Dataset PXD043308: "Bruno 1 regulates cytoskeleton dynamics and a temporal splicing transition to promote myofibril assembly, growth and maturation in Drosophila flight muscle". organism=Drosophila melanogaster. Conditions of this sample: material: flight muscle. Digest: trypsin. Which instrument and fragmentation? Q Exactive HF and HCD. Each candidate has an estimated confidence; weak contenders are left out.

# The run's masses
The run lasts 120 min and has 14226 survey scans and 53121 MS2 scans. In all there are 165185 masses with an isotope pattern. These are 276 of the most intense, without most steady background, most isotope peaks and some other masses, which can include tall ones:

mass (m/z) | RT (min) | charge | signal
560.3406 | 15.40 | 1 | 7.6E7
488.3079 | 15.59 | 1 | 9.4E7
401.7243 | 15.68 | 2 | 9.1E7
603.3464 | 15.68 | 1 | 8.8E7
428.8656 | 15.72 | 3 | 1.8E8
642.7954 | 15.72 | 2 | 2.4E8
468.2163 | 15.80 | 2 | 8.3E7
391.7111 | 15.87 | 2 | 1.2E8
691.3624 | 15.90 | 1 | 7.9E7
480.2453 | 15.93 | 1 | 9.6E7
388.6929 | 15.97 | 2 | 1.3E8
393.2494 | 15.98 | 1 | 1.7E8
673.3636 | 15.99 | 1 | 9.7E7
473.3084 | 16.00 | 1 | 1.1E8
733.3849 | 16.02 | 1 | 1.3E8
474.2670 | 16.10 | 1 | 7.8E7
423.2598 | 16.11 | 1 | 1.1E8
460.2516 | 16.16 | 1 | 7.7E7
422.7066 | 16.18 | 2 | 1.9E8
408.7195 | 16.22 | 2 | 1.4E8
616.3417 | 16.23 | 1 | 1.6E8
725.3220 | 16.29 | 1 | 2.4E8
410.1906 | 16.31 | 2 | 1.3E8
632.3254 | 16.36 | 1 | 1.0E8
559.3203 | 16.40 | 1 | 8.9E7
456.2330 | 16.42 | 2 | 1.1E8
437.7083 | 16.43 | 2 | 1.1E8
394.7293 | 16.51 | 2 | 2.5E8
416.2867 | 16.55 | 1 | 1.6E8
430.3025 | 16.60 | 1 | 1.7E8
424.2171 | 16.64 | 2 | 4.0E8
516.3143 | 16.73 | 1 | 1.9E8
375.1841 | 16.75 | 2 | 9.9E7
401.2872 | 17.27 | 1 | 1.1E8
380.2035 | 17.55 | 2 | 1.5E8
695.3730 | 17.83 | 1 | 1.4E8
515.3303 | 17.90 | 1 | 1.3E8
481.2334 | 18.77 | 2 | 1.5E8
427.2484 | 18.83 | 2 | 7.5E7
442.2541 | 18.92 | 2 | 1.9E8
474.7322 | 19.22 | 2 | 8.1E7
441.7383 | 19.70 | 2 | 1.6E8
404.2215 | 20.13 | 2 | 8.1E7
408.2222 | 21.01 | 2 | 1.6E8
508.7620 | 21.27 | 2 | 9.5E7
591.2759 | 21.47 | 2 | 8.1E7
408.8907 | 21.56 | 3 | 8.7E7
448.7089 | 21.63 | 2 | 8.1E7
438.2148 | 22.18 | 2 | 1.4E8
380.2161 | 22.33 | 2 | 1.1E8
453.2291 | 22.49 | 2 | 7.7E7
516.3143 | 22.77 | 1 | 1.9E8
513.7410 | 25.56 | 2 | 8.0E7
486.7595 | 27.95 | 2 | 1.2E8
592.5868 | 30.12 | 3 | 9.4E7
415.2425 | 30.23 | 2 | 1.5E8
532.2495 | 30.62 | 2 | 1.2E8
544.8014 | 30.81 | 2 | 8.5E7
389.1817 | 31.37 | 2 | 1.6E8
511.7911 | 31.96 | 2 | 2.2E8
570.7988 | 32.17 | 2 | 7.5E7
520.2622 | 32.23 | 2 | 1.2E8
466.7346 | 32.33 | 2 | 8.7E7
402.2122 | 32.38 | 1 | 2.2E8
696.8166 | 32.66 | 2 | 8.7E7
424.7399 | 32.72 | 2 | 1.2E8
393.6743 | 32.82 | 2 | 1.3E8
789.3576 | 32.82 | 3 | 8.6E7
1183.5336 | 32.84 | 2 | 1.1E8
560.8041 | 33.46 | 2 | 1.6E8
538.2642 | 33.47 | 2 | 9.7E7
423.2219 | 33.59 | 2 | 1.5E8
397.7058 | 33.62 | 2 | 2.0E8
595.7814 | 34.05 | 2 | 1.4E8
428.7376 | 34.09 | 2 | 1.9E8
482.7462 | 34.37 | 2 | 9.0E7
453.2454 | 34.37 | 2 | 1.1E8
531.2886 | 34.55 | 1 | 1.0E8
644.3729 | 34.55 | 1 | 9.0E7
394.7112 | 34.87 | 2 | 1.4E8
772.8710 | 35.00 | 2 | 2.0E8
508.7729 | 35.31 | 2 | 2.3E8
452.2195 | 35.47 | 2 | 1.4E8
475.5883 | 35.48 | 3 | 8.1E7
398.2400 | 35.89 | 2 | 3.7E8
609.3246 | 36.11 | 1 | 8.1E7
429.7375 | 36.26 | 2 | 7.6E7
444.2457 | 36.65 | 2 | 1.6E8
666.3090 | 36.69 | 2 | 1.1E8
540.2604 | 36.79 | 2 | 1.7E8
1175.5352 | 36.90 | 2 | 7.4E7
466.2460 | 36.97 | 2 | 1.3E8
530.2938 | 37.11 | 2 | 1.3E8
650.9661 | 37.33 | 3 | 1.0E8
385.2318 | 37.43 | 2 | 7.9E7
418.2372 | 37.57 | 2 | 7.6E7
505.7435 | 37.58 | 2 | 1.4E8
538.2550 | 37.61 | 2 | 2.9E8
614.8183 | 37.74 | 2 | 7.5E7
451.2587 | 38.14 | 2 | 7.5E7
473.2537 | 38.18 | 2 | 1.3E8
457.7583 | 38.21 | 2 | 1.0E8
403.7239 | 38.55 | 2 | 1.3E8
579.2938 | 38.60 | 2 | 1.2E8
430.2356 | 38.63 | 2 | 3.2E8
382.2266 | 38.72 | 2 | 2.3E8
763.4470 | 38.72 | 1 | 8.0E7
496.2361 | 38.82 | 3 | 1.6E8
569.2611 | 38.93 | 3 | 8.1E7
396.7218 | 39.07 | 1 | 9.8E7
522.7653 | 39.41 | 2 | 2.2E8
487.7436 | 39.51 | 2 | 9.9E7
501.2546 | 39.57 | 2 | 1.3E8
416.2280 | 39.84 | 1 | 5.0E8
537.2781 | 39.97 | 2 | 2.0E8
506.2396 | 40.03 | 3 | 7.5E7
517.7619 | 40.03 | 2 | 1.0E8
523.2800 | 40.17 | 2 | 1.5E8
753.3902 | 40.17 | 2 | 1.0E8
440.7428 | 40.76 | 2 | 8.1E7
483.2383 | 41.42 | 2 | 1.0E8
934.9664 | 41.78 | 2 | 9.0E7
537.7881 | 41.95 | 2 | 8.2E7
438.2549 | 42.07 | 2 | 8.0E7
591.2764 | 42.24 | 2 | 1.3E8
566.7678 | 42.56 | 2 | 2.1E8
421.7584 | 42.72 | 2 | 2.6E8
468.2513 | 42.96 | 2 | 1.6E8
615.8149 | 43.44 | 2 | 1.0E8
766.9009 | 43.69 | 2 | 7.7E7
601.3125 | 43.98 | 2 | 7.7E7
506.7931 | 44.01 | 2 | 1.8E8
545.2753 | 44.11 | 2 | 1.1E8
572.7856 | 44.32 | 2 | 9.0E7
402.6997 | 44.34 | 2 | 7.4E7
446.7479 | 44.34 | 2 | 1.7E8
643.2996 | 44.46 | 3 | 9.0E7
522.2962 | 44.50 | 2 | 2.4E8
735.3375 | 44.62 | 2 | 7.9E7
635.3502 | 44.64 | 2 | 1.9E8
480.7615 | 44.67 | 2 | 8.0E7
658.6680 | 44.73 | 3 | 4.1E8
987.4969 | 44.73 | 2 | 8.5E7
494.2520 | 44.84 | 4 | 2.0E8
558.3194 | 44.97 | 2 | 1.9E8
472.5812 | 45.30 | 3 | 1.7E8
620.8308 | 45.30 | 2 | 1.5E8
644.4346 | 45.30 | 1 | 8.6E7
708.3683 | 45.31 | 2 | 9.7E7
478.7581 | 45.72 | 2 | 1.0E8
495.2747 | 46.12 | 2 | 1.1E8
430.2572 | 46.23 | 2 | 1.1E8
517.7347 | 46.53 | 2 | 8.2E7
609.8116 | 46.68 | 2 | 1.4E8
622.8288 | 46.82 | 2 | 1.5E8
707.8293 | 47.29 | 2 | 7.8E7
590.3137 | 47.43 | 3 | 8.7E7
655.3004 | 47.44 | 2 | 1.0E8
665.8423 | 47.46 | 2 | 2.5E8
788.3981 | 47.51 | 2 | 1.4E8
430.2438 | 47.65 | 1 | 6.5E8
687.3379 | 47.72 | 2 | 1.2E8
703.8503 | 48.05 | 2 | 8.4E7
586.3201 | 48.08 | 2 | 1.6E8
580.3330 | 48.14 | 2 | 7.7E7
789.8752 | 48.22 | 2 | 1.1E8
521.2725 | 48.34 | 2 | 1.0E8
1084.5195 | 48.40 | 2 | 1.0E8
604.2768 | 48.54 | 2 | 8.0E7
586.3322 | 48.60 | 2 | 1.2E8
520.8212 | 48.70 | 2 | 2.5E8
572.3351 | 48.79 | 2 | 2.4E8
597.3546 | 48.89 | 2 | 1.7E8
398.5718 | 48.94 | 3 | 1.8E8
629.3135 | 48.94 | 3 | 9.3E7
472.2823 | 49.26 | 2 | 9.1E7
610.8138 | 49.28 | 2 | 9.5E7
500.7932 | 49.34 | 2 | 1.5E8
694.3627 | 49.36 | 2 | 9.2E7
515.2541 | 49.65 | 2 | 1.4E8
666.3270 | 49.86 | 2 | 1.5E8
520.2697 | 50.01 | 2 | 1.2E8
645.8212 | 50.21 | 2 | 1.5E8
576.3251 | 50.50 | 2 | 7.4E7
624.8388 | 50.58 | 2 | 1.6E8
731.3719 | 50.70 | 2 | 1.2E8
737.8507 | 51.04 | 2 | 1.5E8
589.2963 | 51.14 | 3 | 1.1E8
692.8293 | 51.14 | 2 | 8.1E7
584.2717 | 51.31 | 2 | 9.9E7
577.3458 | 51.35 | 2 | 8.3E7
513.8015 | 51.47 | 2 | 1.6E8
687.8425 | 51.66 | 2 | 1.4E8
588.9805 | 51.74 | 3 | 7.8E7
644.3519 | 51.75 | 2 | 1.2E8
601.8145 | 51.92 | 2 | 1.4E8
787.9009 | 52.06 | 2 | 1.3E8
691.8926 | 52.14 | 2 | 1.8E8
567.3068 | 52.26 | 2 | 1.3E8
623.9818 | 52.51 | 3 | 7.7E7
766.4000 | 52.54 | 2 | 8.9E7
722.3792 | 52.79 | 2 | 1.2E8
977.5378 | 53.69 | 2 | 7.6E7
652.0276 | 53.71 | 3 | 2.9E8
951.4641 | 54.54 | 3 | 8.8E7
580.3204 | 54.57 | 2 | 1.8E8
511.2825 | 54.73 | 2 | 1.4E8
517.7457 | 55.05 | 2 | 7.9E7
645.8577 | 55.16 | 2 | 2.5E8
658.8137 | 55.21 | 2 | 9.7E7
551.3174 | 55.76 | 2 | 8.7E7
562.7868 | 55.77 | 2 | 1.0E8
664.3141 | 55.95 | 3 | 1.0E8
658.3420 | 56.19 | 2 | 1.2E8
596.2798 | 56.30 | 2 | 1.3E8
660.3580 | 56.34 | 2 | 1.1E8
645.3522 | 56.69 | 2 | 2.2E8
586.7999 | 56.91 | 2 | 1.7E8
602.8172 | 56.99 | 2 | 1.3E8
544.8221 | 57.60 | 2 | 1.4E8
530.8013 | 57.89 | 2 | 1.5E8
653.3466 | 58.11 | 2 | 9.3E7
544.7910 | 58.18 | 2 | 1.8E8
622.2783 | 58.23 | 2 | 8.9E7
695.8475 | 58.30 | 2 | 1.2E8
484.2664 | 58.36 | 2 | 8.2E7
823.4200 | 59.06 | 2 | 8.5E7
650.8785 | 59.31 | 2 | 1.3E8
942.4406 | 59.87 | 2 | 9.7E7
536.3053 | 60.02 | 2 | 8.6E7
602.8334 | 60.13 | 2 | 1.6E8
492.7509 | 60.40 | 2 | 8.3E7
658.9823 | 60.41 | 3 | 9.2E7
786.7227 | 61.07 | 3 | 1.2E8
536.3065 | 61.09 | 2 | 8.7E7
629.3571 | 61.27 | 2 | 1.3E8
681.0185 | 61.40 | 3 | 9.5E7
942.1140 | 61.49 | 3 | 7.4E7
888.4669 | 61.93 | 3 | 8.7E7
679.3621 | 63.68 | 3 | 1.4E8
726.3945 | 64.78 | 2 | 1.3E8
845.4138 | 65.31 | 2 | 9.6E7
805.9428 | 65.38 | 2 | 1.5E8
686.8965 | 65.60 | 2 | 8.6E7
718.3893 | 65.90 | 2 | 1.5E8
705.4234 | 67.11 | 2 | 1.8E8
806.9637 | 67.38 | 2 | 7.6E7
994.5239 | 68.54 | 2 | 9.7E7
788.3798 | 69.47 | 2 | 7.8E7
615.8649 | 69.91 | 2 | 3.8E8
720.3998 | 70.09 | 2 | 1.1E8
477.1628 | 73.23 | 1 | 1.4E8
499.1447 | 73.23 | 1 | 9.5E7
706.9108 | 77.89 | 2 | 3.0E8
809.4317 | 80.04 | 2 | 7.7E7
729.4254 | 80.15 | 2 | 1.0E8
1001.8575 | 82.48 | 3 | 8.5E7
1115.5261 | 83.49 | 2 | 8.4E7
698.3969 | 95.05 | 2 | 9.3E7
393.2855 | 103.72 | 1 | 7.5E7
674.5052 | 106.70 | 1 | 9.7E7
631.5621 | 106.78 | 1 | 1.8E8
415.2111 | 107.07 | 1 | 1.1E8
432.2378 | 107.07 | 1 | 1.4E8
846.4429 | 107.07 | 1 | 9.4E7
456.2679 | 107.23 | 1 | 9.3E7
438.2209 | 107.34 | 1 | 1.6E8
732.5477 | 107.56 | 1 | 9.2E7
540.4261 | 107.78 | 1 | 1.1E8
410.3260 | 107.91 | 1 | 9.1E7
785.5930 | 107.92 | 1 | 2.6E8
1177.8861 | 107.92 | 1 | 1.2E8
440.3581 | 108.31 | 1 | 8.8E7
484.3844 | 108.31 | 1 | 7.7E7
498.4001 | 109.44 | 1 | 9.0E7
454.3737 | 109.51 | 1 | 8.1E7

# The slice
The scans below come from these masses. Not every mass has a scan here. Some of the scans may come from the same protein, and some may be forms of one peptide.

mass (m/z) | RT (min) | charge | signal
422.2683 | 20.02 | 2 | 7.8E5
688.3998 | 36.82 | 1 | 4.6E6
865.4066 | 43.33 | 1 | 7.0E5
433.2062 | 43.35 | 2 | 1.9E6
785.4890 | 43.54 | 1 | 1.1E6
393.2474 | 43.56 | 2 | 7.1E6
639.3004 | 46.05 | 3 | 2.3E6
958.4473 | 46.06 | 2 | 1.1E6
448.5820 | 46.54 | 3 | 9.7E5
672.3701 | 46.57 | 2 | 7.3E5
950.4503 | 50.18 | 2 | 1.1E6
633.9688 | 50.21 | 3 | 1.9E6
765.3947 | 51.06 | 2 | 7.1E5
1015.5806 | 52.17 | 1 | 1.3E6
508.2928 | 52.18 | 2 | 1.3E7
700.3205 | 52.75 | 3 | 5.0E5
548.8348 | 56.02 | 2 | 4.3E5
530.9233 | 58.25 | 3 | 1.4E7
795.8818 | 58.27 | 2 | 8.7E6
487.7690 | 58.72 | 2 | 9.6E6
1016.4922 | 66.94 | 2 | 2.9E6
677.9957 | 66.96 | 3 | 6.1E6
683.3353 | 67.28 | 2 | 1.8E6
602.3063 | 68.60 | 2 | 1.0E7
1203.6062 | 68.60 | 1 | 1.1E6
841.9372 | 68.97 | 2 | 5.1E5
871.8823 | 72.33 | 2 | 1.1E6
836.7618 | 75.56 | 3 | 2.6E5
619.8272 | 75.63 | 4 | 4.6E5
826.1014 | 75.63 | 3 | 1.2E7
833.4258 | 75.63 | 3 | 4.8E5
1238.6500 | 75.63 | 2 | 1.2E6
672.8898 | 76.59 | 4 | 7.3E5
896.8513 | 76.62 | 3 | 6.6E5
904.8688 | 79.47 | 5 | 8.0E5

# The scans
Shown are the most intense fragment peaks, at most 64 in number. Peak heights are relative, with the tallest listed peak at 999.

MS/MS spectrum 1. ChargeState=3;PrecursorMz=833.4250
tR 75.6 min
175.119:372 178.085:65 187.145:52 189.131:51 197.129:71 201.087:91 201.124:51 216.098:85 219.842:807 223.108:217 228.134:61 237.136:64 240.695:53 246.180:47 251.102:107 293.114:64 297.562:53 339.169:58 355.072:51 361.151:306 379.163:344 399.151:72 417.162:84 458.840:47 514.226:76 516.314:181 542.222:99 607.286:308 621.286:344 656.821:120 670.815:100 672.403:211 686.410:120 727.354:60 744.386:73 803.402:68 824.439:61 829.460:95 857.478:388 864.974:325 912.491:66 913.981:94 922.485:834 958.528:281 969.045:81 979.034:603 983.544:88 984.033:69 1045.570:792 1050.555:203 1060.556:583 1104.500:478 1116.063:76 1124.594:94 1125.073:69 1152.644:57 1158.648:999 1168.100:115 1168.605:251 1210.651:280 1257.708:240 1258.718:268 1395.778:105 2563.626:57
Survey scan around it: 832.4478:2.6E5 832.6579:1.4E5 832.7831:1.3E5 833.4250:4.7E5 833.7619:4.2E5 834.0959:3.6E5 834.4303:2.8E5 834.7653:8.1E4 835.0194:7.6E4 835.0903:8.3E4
Proposed peptide: unidentified

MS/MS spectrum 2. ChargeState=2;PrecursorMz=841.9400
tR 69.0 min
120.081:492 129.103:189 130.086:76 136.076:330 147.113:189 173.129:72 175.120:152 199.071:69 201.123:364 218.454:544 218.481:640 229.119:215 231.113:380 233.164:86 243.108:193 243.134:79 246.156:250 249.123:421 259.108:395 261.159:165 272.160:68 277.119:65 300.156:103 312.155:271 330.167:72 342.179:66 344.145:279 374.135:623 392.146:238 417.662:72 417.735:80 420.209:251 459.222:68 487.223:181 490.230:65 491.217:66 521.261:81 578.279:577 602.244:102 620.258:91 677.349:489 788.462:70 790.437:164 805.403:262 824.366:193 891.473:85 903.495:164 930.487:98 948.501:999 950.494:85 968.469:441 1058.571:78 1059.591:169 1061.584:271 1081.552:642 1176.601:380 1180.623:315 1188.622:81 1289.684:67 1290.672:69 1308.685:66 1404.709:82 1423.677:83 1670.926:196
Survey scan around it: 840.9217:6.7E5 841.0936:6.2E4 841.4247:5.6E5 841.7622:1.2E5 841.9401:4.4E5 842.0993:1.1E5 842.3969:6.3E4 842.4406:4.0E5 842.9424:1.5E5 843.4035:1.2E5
Proposed peptide: LFNQVLYTTIEDAR (prob. 99%)
Assignments:
175.120 y1
246.156 y2
490.230 y4
805.403 y7
968.469 y8
1081.552 y9
1180.623 y10
1308.685 y11
261.159 b2
1290.672 y11-H2O
1404.709 y12-H2O
233.164 a2
342.179 internal NQV
120.081 imm F
136.076 imm Y

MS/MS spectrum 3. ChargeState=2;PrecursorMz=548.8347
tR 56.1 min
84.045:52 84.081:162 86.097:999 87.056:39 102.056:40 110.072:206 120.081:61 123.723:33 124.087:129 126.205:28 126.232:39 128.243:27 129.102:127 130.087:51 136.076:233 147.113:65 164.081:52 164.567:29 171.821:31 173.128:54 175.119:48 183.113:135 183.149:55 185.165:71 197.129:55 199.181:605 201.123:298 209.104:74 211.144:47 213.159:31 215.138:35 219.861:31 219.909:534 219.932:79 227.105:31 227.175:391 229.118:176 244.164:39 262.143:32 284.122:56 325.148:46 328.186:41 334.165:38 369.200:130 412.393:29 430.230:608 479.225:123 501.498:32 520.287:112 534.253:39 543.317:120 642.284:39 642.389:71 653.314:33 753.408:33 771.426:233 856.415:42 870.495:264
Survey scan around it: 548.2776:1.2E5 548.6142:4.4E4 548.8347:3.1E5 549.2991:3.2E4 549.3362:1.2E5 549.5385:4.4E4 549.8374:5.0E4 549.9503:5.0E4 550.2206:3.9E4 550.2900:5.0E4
Proposed peptide: LLVEVLPGEK (prob. 99%)
Assignments:
147.113 y1
430.230 y4
543.317 y5
642.389 y6
771.426 y7
870.495 y8
227.175 b2
129.102 y1-H2O
130.087 y1-NH3
753.408 y7-H2O
199.181 a2
183.149 internal LP-CO
185.165 internal LV-CO
201.123 internal VE-CO
211.144 internal LP
213.159 internal LV
229.118 internal VE
328.186 internal VEV
84.045 imm E-H2O
84.081 imm K-NH3
86.097 imm L/I
102.056 imm E

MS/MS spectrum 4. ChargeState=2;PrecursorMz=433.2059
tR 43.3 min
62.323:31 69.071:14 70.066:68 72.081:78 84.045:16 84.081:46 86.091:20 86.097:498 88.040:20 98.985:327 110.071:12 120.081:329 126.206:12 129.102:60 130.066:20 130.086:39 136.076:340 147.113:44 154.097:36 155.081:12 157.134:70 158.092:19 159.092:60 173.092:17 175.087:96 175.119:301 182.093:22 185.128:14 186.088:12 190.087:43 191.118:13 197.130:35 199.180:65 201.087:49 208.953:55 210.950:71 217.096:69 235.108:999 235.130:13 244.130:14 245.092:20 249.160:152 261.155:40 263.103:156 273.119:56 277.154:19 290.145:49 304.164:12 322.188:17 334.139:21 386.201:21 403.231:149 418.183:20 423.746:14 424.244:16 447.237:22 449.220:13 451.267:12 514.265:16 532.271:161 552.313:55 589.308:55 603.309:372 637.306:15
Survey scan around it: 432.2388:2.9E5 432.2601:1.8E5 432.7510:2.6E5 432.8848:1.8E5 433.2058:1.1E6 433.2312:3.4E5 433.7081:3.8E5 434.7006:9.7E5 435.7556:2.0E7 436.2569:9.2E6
Proposed peptide: DFAEIDR (prob. 99%)
Assignments:
175.119 y1
290.145 y2
403.231 y3
532.271 y4
603.309 y5
263.103 b2
334.139 b3
158.092 y1-NH3
273.119 y2-NH3
386.201 y3-NH3
514.265 y4-H2O
245.092 b2-H2O
88.040 a1
235.108 a2
173.092 internal AE-CO
201.087 internal AE
84.045 imm E-H2O
86.097 imm L/I
120.081 imm F

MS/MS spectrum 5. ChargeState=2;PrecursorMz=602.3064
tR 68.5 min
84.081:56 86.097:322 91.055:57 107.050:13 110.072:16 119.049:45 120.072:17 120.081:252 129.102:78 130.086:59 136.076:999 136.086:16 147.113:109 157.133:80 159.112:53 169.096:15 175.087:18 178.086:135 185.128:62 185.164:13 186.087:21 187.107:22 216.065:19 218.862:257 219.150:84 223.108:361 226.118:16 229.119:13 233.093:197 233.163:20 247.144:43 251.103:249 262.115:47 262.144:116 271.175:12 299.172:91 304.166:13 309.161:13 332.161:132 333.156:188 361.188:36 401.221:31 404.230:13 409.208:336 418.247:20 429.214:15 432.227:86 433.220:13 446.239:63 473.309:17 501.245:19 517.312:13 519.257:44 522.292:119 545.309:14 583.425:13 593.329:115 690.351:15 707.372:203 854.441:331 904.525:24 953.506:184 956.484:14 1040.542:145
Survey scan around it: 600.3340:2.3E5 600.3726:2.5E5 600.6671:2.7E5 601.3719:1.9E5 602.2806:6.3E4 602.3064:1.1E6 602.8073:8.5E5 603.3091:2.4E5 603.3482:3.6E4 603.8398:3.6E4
Proposed peptide: YSVFNAIFDK (prob. 99%)
Assignments:
147.113 y1
409.208 y3
522.292 y4
593.329 y5
707.372 y6
854.441 y7
953.506 y8
1040.542 y9
251.103 b2
129.102 y1-H2O
130.086 y1-NH3
690.351 y6-NH3
233.093 b2-H2O
332.161 b3-H2O
223.108 a2
157.133 internal AI-CO
159.112 internal SV-CO
169.096 internal SV-H2O
185.128 internal AI
186.087 internal NA
187.107 internal SV
219.150 internal VF-CO
247.144 internal VF
299.172 internal NAI
333.156 internal FNA
361.188 internal VFN
432.227 internal VFNA
446.239 internal FNAI
84.081 imm K-NH3
86.097 imm L/I
120.081 imm F
136.076 imm Y

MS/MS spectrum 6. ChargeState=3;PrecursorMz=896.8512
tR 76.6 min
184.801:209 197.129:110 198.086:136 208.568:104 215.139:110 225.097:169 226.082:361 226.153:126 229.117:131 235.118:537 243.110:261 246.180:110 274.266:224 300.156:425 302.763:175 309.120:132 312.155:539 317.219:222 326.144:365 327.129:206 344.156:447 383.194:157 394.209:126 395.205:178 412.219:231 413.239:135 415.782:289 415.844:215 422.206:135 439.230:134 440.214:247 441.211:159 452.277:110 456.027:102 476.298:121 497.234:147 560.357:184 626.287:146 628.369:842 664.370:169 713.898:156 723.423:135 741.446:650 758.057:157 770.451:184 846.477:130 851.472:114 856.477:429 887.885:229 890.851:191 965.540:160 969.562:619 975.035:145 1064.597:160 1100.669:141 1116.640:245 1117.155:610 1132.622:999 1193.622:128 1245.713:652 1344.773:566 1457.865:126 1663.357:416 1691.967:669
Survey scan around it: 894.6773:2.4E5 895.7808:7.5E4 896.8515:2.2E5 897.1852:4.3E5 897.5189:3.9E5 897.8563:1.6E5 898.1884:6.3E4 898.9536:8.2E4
Proposed peptide: QNTIGELLKPHLVIYLDLPVDAVK (prob. 99%)
Assignments:
246.180 y2
317.219 y3
628.369 y6
741.446 y7
856.477 y8
969.562 y9
1132.622 y10
1245.713 y11
1457.865 y13
1691.967 y15
846.477 y15^2
1116.640 y20^2
243.110 b2
344.156 b3
1344.773 b12
225.097 b2-H2O
226.082 b2-NH3
326.144 b3-H2O
327.129 b3-NH3
439.230 b4-H2O
440.214 b4-NH3
497.234 b5-NH3
626.287 b6-NH3
851.472 b8-H2O
664.370 b12-NH3^2
713.898 b13-NH3^2
770.451 b14-NH3^2
965.540 b17-H2O^2
890.851 precursor-H2O^3
197.129 internal PV
215.139 internal TI
226.153 internal KP
229.117 internal LD
235.118 internal PH
300.156 internal IGE
312.155 internal PVD
383.194 internal PVDA
413.239 internal IGEL
476.298 internal LKPH
560.357 internal PHLVI
723.423 internal PHLVIY

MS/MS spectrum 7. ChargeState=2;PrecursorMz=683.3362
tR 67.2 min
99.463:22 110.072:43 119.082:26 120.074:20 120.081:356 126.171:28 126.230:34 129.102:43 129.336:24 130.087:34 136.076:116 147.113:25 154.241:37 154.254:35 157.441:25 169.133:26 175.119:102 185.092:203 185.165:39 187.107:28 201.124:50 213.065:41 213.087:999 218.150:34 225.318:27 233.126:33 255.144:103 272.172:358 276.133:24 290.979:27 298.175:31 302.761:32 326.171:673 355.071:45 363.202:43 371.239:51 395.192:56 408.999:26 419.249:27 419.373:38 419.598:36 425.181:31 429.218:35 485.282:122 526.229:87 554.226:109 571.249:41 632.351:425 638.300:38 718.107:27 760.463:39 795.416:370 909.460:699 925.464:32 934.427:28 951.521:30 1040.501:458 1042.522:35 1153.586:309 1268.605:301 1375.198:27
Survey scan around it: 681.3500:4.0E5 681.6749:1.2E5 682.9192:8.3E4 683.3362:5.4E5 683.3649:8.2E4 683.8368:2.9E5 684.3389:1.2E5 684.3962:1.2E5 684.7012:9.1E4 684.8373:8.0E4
Proposed peptide: PDLMNYFNVPR (prob. 99%)
Assignments:
175.119 y1
272.172 y2
371.239 y3
485.282 y4
632.351 y5
795.416 y6
909.460 y7
1040.501 y8
1153.586 y9
1268.605 y10
213.087 b2
326.171 b3
571.249 b5
255.144 y2-NH3
554.226 b5-NH3
185.092 a2
298.175 a3
425.181 internal NYF
120.081 imm F
136.076 imm Y

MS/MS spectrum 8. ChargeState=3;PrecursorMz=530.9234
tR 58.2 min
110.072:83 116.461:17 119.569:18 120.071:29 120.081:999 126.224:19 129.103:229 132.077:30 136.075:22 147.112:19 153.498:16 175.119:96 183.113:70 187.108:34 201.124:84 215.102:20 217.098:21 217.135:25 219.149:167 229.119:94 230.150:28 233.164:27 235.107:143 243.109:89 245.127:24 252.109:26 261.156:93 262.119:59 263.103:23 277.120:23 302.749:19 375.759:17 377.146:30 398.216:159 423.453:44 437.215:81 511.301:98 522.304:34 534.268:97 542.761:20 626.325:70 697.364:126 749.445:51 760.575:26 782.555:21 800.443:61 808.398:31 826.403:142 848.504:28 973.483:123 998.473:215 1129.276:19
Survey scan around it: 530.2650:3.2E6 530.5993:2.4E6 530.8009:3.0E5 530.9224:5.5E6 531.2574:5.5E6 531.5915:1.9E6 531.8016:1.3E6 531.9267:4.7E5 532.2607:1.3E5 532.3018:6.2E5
Proposed peptide: IDFNQFEADIHNK (prob. 99%)
Assignments:
147.112 y1
261.156 y2
398.216 y3
511.301 y4
626.325 y5
697.364 y6
826.403 y7
973.483 y8
229.119 b2
129.103 y1-H2O
808.398 y7-H2O
542.761 y9-NH3^2
201.124 a2
235.107 internal DF-CO
243.109 internal NQ
252.109 internal HN
262.119 internal FN
263.103 internal DF
277.120 internal FE
377.146 internal DFN
437.215 internal ADIH
110.072 imm H
120.081 imm F

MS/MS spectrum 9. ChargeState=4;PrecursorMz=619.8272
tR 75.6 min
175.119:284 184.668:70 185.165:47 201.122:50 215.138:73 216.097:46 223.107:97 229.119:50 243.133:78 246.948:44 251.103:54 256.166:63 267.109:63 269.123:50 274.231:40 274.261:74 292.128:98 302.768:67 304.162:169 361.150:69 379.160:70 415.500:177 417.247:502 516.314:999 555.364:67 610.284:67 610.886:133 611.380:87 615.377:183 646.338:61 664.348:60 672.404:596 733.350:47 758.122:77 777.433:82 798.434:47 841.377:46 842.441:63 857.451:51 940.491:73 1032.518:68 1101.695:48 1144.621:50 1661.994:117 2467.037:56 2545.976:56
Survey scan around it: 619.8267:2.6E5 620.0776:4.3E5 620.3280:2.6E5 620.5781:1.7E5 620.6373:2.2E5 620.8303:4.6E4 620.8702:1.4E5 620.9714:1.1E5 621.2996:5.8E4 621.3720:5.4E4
Proposed peptide: YSQYIDALQHVLSTGQGVVLER (prob. 90%)
Assignments:
175.119 y1
304.162 y2
417.247 y3
516.314 y4
615.377 y5
672.404 y6
251.103 b2
379.160 b3
841.377 b7
610.284 b10^2
361.150 b3-H2O
223.107 a2
201.122 internal LS
215.138 internal LE-CO
216.097 internal SQ
229.119 internal ID
243.133 internal LE
256.166 internal GVV
292.128 internal QY

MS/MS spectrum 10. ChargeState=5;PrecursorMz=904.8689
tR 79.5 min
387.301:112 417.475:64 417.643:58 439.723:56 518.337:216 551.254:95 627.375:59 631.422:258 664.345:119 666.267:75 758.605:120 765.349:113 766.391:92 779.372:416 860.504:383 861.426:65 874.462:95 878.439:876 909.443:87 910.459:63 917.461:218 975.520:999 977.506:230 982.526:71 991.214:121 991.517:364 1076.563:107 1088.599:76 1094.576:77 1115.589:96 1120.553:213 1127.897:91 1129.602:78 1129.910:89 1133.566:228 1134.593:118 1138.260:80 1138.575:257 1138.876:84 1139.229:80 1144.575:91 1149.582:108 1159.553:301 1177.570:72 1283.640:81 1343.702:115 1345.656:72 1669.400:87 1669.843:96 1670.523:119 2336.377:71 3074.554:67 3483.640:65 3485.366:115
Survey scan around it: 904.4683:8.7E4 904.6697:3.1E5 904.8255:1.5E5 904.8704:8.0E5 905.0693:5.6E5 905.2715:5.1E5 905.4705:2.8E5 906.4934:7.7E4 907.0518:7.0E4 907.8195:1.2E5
Proposed peptide: unidentified

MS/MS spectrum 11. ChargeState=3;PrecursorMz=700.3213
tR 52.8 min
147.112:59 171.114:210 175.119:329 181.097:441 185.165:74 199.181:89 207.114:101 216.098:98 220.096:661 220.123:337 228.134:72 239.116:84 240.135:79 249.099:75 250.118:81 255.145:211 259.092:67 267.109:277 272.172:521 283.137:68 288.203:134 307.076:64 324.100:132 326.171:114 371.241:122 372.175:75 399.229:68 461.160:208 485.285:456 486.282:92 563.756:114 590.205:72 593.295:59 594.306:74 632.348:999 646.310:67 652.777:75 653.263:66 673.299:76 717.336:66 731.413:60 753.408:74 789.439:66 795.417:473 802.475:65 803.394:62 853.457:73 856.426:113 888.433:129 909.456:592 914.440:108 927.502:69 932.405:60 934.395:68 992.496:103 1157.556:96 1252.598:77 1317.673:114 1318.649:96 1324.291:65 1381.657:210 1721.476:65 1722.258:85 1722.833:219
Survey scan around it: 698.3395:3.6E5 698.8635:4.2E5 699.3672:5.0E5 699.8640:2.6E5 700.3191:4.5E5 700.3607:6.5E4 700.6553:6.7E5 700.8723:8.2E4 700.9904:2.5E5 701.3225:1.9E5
Against scan 7, this peptide measures about 733.28 Da heavier. Shared peaks include scan 7's y1, y2, y3, y4, y5, y6 and y7.
Proposed peptide: YC[+57.0215]HEKPDLM[+15.9949]NYFNVPR (prob. 99%)
Assignments:
175.119 y1
272.172 y2
371.241 y3
485.285 y4
632.348 y5
795.417 y6
909.456 y7
1381.657 y11
888.433 y14^2
324.100 b2
461.160 b3
590.205 b4
652.777 b10^2
255.145 y2-NH3
992.496 y8-CH4SO
239.116 internal HE-CO
249.099 internal HE-H2O
267.109 internal HE
326.171 internal PDL

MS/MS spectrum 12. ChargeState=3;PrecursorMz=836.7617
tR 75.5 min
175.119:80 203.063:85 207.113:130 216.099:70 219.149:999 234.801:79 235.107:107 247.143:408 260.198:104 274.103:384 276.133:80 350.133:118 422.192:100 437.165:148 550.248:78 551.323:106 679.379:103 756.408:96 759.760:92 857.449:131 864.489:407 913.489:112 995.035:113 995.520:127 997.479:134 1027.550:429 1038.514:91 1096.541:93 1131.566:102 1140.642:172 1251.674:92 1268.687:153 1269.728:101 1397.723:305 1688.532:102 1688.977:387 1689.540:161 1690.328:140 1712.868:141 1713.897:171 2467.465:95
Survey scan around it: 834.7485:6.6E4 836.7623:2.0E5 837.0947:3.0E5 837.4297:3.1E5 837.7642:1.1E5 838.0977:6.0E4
Proposed peptide: VFSDAYLSDLEQLYK[+57.0215]QQYLK (prob. 90%)
Assignments:
260.198 y2
551.323 y4
679.379 y5
864.489 y6
1027.550 y7
1140.642 y8
1268.687 y9
1397.723 y10
1712.868 y13
913.489 y14^2
995.035 y15^2
1131.566 y18^2
247.143 b2
1251.674 y9-NH3
219.149 a2
207.113 internal FS-CO
235.107 internal FS
274.103 internal SDA
350.133 internal FSD
437.165 internal SDAY

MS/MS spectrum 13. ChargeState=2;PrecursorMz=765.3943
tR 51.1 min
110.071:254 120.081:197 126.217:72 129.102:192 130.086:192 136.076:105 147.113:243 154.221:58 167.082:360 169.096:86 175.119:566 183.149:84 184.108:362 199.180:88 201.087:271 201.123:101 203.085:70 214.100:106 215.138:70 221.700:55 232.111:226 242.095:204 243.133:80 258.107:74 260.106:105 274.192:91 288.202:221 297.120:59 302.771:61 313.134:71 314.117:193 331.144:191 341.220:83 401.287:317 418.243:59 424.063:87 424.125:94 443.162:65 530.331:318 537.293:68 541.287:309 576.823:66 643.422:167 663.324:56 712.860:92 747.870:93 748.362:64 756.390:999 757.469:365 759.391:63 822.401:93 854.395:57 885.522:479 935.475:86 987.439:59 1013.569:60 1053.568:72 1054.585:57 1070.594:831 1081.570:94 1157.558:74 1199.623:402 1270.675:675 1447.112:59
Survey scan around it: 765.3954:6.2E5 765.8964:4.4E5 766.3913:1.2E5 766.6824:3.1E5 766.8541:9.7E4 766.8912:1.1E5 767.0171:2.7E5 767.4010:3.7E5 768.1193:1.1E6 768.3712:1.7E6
Proposed peptide: QMAEGQQNLELIR (prob. 99%)
Assignments:
175.119 y1
288.202 y2
401.287 y3
530.331 y4
643.422 y5
757.469 y6
885.522 y7
1013.569 y8
1070.594 y9
1199.623 y10
1270.675 y11
260.106 b2
331.144 b3
1053.568 y9-NH3
242.095 b2-H2O
313.134 b3-H2O
314.117 b3-NH3
443.162 b4-NH3
232.111 a2
756.390 precursor-H2O^2
201.087 internal AE
203.085 internal MA
215.138 internal LE-CO
243.133 internal LE
258.107 internal AEG

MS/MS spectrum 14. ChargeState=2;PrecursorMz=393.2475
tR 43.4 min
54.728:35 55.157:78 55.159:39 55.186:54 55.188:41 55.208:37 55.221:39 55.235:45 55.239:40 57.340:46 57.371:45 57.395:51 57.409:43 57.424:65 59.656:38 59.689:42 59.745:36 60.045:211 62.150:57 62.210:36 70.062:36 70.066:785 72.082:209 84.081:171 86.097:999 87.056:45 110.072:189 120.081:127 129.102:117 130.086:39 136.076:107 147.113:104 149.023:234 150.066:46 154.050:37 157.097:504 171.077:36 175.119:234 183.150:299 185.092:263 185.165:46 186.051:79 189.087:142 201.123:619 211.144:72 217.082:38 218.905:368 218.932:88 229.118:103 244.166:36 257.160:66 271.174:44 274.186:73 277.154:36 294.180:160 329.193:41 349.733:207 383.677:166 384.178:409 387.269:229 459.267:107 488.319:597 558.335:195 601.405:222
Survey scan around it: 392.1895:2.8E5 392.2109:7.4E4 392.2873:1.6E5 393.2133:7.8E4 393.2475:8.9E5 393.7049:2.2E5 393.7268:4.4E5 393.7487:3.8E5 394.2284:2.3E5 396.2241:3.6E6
Proposed peptide: SPITLVR (prob. 90%)
Assignments:
175.119 y1
274.186 y2
387.269 y3
488.319 y4
601.405 y5
349.733 y6^2
185.092 b2
257.160 y2-NH3
60.045 a1
157.097 a2
183.150 internal PI-CO
211.144 internal PI
70.066 imm P
72.082 imm V
86.097 imm L/I

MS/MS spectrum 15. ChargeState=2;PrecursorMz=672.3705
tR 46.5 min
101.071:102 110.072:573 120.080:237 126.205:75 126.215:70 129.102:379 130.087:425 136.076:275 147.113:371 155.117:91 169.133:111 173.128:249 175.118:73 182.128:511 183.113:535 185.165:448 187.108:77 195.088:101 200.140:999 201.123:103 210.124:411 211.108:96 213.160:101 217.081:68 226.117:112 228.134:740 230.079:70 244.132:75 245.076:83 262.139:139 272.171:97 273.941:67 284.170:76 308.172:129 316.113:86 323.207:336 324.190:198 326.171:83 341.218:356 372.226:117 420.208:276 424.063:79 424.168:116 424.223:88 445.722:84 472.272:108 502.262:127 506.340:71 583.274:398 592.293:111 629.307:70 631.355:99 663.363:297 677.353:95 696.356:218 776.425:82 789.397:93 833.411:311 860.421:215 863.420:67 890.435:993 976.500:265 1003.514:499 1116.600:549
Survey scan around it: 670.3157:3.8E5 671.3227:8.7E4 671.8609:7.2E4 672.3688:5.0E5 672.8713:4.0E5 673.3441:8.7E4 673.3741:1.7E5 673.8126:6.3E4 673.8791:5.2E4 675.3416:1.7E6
Proposed peptide: QVIIGHLYSADK (prob. 99%)
Assignments:
147.113 y1
262.139 y2
420.208 y4
583.274 y5
696.356 y6
833.411 y7
890.435 y8
445.722 y8^2
1003.514 y9
502.262 y9^2
1116.600 y10
228.134 b2
341.218 b3
129.102 y1-H2O
130.087 y1-NH3
244.132 y2-H2O
210.124 b2-H2O
211.108 b2-NH3
323.207 b3-H2O
324.190 b3-NH3
631.355 b6-NH3
101.071 a1
200.140 a2
663.363 precursor-H2O^2
185.165 internal VI-CO
195.088 internal GH
213.160 internal VI
308.172 internal IGH
110.072 imm H
136.076 imm Y

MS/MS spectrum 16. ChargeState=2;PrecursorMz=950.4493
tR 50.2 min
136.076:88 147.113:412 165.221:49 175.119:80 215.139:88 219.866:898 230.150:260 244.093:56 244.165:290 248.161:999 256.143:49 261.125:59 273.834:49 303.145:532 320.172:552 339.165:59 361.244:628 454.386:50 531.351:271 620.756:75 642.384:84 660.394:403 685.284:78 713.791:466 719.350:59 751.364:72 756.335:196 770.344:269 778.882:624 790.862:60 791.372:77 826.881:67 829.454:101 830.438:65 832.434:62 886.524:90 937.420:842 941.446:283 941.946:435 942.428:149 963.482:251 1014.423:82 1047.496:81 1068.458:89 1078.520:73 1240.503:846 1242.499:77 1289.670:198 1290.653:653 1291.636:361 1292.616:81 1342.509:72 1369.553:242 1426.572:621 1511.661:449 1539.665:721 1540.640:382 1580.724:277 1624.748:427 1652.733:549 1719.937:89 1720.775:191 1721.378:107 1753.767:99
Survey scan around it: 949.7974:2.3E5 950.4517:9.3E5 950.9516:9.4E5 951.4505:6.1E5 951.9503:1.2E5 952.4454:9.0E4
Proposed peptide: YRPGYNADMGDEGLLTK (prob. 99%)
Assignments:
147.113 y1
248.161 y2
361.244 y3
531.351 y5
660.394 y6
832.434 y8
963.482 y9
1078.520 y10
1580.724 y15
790.862 y15^2
320.172 b2
751.364 b6
937.420 b8
1068.458 b9
1240.503 b11
620.756 b11^2
1369.553 b12
685.284 b12^2
1426.572 b13
713.791 b13^2
1539.665 b14
770.344 b14^2
1652.733 b15
826.881 b15^2
1753.767 b16
230.150 y2-H2O
642.384 y6-H2O
303.145 b2-NH3
1511.661 a14
1624.748 a15
941.446 precursor-H2O^2
941.946 precursor-NH3^2
215.139 internal LT
136.076 imm Y

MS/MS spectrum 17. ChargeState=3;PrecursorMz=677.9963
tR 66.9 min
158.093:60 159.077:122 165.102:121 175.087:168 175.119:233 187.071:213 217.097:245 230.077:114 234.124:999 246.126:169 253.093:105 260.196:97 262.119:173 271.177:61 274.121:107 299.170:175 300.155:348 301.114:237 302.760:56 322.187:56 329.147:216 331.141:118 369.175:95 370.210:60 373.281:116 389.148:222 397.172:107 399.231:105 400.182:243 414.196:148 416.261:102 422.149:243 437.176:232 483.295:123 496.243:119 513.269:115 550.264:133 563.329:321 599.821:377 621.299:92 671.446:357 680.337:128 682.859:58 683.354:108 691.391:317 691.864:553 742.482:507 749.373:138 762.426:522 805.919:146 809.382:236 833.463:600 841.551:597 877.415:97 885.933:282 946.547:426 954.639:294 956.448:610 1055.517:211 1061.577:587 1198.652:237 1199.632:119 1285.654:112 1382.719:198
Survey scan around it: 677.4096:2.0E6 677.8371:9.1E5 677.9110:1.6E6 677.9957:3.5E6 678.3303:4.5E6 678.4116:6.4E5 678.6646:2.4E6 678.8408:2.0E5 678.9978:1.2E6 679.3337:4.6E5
Proposed peptide: NFC[+57.0215]LDPSHDLAAQFQIR (prob. 99%)
Assignments:
175.119 y1
416.261 y3
563.329 y4
691.391 y5
762.426 y6
833.463 y7
946.547 y8
1061.577 y9
599.821 y10^2
1285.654 y11
1382.719 y12
691.864 y12^2
749.373 y13^2
805.919 y14^2
885.933 y15^2
262.119 b2
422.149 b3
158.093 y1-NH3
271.177 y2-NH3
399.231 y3-NH3
682.859 y12-H2O^2
683.354 y12-NH3^2
877.415 y15-NH3^2
234.124 a2
246.126 internal C[+57.0215]L-CO
253.093 internal HD
274.121 internal C[+57.0215]L
300.155 internal DLA
389.148 internal C[+57.0215]LD
437.176 internal DPSH
550.264 internal PSHDL
621.299 internal PSHDLA

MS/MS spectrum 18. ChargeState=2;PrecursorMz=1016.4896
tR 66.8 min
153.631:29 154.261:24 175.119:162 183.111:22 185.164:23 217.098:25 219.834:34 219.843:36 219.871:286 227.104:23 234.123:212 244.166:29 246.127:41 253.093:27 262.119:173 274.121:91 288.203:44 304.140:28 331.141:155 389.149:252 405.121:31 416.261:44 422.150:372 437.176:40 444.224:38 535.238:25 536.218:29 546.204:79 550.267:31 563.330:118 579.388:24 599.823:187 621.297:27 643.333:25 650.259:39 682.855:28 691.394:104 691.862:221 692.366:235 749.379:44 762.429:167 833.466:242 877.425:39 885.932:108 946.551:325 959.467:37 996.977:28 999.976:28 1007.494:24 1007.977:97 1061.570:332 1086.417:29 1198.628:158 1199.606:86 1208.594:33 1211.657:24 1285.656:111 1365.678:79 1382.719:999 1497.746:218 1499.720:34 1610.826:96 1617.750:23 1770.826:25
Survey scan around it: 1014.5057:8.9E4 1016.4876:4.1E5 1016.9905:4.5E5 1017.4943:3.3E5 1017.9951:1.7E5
The same neutral mass as scan 17, in a different charge state and at about the same time. Shared peaks include that scan's y8, y9, y10^2, y11, y12, y12^2, y13^2 and y15^2.
Proposed peptide: NFC[+57.0215]LDPSHDLAAQFQIR (prob. 99%)
Assignments:
175.119 y1
288.203 y2
416.261 y3
563.330 y4
691.394 y5
762.429 y6
833.466 y7
946.551 y8
1061.570 y9
1198.628 y10
599.823 y10^2
1285.656 y11
643.333 y11^2
1382.719 y12
691.862 y12^2
1497.746 y13
749.379 y13^2
1610.826 y14
885.932 y15^2
959.467 y16^2
262.119 b2
422.150 b3
535.238 b4
650.259 b5
1086.417 b9
1365.678 y12-NH3
682.855 y12-H2O^2
877.425 y15-NH3^2
405.121 b3-NH3
234.123 a2
1007.494 precursor-H2O^2
1007.977 precursor-NH3^2
246.127 internal C[+57.0215]L-CO
253.093 internal HD
274.121 internal C[+57.0215]L
389.149 internal C[+57.0215]LD
437.176 internal DPSH
536.218 internal FC[+57.0215]LD
621.297 internal PSHDLA
692.366 y12^2+i

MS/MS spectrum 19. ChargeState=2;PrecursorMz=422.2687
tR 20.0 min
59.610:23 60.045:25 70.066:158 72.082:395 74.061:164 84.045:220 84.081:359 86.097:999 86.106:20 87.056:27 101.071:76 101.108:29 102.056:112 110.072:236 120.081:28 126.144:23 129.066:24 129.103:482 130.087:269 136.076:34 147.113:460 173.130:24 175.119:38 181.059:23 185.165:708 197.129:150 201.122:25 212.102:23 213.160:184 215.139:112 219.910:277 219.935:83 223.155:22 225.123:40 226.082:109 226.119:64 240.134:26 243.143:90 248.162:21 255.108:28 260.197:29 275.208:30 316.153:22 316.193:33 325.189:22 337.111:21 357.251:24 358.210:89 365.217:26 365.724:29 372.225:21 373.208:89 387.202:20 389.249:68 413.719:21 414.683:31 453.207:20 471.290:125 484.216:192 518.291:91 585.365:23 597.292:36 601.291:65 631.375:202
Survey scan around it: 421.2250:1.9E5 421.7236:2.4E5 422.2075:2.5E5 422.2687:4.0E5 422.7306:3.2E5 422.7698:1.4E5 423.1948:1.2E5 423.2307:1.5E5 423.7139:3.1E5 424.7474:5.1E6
Proposed peptide: LVIENKK (prob. 99%)
Assignments:
147.113 y1
275.208 y2
389.249 y3
518.291 y4
631.375 y5
316.193 y5^2
365.724 y6^2
213.160 b2
129.103 y1-H2O
130.087 y1-NH3
372.225 y3-NH3
185.165 a2
243.143 internal NK
72.082 imm V
84.045 imm E-H2O
84.081 imm K-NH3
86.097 imm L/I
87.056 imm N
101.108 imm K
102.056 imm E

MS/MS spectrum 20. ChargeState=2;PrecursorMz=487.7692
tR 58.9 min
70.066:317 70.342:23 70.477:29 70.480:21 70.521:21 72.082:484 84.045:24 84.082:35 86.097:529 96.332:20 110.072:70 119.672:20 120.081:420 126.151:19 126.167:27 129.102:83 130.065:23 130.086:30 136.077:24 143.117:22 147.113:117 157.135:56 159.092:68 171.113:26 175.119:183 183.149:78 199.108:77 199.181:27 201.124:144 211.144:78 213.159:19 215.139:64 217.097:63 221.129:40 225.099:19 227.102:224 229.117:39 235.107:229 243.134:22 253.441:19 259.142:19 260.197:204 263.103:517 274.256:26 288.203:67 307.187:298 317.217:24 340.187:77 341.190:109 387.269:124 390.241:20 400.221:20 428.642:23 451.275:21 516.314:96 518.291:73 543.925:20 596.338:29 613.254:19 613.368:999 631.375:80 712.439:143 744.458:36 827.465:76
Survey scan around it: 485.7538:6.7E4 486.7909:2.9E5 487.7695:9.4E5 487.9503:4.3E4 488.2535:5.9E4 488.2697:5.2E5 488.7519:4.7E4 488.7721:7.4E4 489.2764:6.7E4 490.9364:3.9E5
Proposed peptide: FDVPELVR (prob. 98%)
Assignments:
175.119 y1
387.269 y3
516.314 y4
613.368 y5
307.187 y5^2
712.439 y6
827.465 y7
263.103 b2
596.338 y5-NH3
235.107 a2
199.108 internal PE-CO
213.159 internal LV
215.139 internal EL-CO
227.102 internal PE
243.134 internal EL
340.187 internal PEL
70.066 imm P
72.082 imm V
84.045 imm E-H2O
86.097 imm L/I
120.081 imm F

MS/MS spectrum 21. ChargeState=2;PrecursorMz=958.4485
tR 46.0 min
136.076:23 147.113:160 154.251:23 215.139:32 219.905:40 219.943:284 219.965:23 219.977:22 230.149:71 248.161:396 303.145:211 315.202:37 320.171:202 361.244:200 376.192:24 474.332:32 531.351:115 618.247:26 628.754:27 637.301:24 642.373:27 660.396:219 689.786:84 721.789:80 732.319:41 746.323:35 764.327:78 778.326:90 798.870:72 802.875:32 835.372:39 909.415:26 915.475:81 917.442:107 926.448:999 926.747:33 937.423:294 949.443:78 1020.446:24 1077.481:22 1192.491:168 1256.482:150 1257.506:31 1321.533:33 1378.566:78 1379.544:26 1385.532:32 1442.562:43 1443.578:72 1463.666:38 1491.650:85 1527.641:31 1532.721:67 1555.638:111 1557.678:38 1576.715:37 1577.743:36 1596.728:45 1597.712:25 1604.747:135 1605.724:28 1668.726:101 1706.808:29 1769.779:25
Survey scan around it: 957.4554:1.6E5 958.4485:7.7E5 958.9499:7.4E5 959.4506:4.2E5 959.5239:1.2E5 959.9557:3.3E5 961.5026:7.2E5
Against scan 16, this peptide measures about 16.00 Da heavier. The peaks in common include scan 16's b2, b8, y1, y2, y3, y5 and y6. Shifted by that mass, divided by the ion's charge: scan 16's b11 to 1256.482, b11^2 to 628.754, b12 to 1385.532, b13 to 1442.562, b13^2 to 721.789.
Proposed peptide: YRPGYNADM[+15.9949]GDEGLLTK (prob. 99%)
Assignments:
147.113 y1
248.161 y2
361.244 y3
474.332 y4
531.351 y5
660.396 y6
1596.728 y15
798.870 y15^2
320.171 b2
637.301 b5
937.423 b8
1256.482 b11
628.754 b11^2
1385.532 b12
1442.562 b13
721.789 b13^2
1555.638 b14
778.326 b14^2
1668.726 b15
1769.779 b16
230.149 y2-H2O
642.373 y6-H2O
915.475 y9-CH4SO
1077.481 y10-NH3
1532.721 y15-CH4SO
303.145 b2-NH3
1378.566 b13-CH4SO
1491.650 b14-CH4SO
926.448 precursor-CH4SO^2
949.443 precursor-H2O^2
215.139 internal LT
618.247 internal PGYNAD
136.076 imm Y
1443.578 b13+i

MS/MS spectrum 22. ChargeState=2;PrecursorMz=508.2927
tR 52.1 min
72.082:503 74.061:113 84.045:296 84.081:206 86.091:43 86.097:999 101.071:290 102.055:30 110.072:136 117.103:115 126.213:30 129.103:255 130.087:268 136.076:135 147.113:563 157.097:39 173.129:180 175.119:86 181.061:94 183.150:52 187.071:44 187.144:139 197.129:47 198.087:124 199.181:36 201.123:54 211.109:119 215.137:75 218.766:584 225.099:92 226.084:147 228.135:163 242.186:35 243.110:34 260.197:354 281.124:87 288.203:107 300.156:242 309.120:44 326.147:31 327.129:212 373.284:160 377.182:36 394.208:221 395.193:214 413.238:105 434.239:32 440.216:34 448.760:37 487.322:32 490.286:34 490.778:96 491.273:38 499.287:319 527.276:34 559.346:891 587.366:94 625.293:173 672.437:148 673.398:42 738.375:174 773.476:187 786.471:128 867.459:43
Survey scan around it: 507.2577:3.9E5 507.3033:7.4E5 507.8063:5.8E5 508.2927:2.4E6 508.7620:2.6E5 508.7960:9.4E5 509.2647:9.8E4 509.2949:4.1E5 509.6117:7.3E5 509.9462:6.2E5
Proposed peptide: QNTIGELLK (prob. 99%)
Assignments:
147.113 y1
260.197 y2
373.284 y3
559.346 y5
672.437 y6
773.476 y7
243.110 b2
129.103 y1-H2O
130.087 y1-NH3
242.186 y2-H2O
225.099 b2-H2O
226.084 b2-NH3
326.147 b3-H2O
327.129 b3-NH3
440.216 b4-NH3
625.293 b6-H2O
738.375 b7-H2O
101.071 a1
499.287 precursor-H2O^2
187.071 internal GE
187.144 internal TI-CO
197.129 internal TI-H2O
215.137 internal TI
300.156 internal IGE
413.238 internal IGEL
74.061 imm T
84.045 imm E-H2O
84.081 imm K-NH3
86.097 imm L/I
102.055 imm E

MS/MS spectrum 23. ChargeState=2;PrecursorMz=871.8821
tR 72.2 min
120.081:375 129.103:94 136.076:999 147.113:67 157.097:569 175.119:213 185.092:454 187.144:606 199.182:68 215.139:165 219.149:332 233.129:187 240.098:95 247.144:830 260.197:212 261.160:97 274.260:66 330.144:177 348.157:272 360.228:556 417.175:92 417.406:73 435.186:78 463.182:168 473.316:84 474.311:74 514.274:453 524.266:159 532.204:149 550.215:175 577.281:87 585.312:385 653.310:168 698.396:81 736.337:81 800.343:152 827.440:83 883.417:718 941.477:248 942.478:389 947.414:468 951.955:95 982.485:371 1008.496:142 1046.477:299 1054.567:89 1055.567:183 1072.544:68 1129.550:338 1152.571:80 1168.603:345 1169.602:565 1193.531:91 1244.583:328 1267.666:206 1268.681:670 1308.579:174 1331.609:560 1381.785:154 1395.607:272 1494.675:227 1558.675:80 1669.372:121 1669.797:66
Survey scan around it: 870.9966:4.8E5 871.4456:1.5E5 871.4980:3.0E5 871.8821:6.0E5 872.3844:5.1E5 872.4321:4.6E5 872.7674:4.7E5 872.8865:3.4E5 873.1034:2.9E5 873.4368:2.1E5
Proposed peptide: SPYSDFVFM[+15.9949]EAMFR (prob. 99%)
Assignments:
175.119 y1
524.266 y4
653.310 y5
800.343 y6
947.414 y7
1046.477 y8
1308.579 y10
1395.607 y11
1558.675 y12
185.092 b2
348.157 b3
435.186 b4
550.215 b5
883.417 y7-CH4SO
982.485 y8-CH4SO
1129.550 y9-CH4SO
1244.583 y10-CH4SO
1331.609 y11-CH4SO
1494.675 y12-CH4SO
330.144 b3-H2O
417.175 b4-H2O
532.204 b5-H2O
157.097 a2
463.182 internal PYSD
120.081 imm F
136.076 imm Y
Likely also present: VFLIVNLNEIAPNGAR, charge 2, m/z 870.50; its peaks: b2 247.144, b3 360.228, b4 473.316, y5 514.274, y6 585.312, y7 698.396, y8 827.440, y9 941.477, y10 1054.567, y11 1168.603

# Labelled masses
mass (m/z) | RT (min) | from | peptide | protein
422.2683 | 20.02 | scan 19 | LVIENKK | bcn92
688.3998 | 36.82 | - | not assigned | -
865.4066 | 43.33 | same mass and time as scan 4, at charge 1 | DFAEIDR | bcn92
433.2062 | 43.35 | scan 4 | DFAEIDR | bcn92
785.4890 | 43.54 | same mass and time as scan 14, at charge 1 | SPITLVR | -
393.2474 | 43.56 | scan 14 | SPITLVR | -
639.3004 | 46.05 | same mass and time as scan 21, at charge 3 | YRPGYNADM[+15.9949]GDEGLLTK | ND-42
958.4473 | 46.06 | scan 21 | YRPGYNADM[+15.9949]GDEGLLTK | ND-42
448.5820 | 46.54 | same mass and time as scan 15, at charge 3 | QVIIGHLYSADK | bcn92
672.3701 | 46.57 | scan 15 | QVIIGHLYSADK | bcn92
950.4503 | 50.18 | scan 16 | YRPGYNADMGDEGLLTK | ND-42
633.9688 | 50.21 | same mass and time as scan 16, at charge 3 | YRPGYNADMGDEGLLTK | ND-42
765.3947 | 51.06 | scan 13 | QMAEGQQNLELIR | bcn92
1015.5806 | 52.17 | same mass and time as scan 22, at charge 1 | QNTIGELLK | ND-42
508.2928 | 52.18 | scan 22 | QNTIGELLK | ND-42
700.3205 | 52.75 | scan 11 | YC[+57.0215]HEKPDLM[+15.9949]NYFNVPR | ND-42
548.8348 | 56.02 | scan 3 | LLVEVLPGEK | GH03980p (Q9VIQ4)
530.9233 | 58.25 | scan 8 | IDFNQFEADIHNK | ND-42
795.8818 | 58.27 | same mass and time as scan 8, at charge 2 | IDFNQFEADIHNK | ND-42
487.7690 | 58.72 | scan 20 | FDVPELVR | ND-42
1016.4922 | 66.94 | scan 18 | NFC[+57.0215]LDPSHDLAAQFQIR | ND-42
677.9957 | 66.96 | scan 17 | NFC[+57.0215]LDPSHDLAAQFQIR | ND-42
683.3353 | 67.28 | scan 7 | PDLMNYFNVPR | ND-42
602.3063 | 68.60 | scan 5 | YSVFNAIFDK | ND-42
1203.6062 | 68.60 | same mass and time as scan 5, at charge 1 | YSVFNAIFDK | ND-42
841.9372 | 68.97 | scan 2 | LFNQVLYTTIEDAR | GH03980p (Q9VIQ4)
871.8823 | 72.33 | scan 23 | SPYSDFVFM[+15.9949]EAMFR | ND-42
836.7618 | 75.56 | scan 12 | VFSDAYLSDLEQLYK[+57.0215]QQYLK | ND-42
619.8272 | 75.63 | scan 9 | YSQYIDALQHVLSTGQGVVLER | ND-42
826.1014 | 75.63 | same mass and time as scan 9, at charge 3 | YSQYIDALQHVLSTGQGVVLER | ND-42
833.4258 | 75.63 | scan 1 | not assigned | -
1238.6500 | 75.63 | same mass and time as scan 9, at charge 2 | YSQYIDALQHVLSTGQGVVLER | ND-42
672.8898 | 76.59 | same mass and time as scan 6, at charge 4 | QNTIGELLKPHLVIYLDLPVDAVK | ND-42
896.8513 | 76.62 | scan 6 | QNTIGELLKPHLVIYLDLPVDAVK | ND-42
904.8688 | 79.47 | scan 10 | not assigned | -

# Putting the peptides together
- Scans 2 and 3: 2 peptides of GH03980p (Hf, Q9VIQ4). These scans cover residues 54-67 and 120-129 of its 214 residues.
- Scans 4, 13, 15 and 19: 4 peptides of LYR motif-containing protein 4 homolog (bcn92, O46098). These scans cover residues 46-65 and 67-85 of its 92 residues.
- Scans 5, 6, 7, 8, 9, 11, 12, 16, 17, 18, 20, 21, 22 and 23: 12 peptides of NADH dehydrogenase [ubiquinone] 1 alpha subcomplex subunit 10, mitochondrial (ND-42, P91929). These scans cover residues 64-73, 146-162, 168-203, 220-243, 259-278, 307-319, 339-362 and 382-398 of its 407 residues.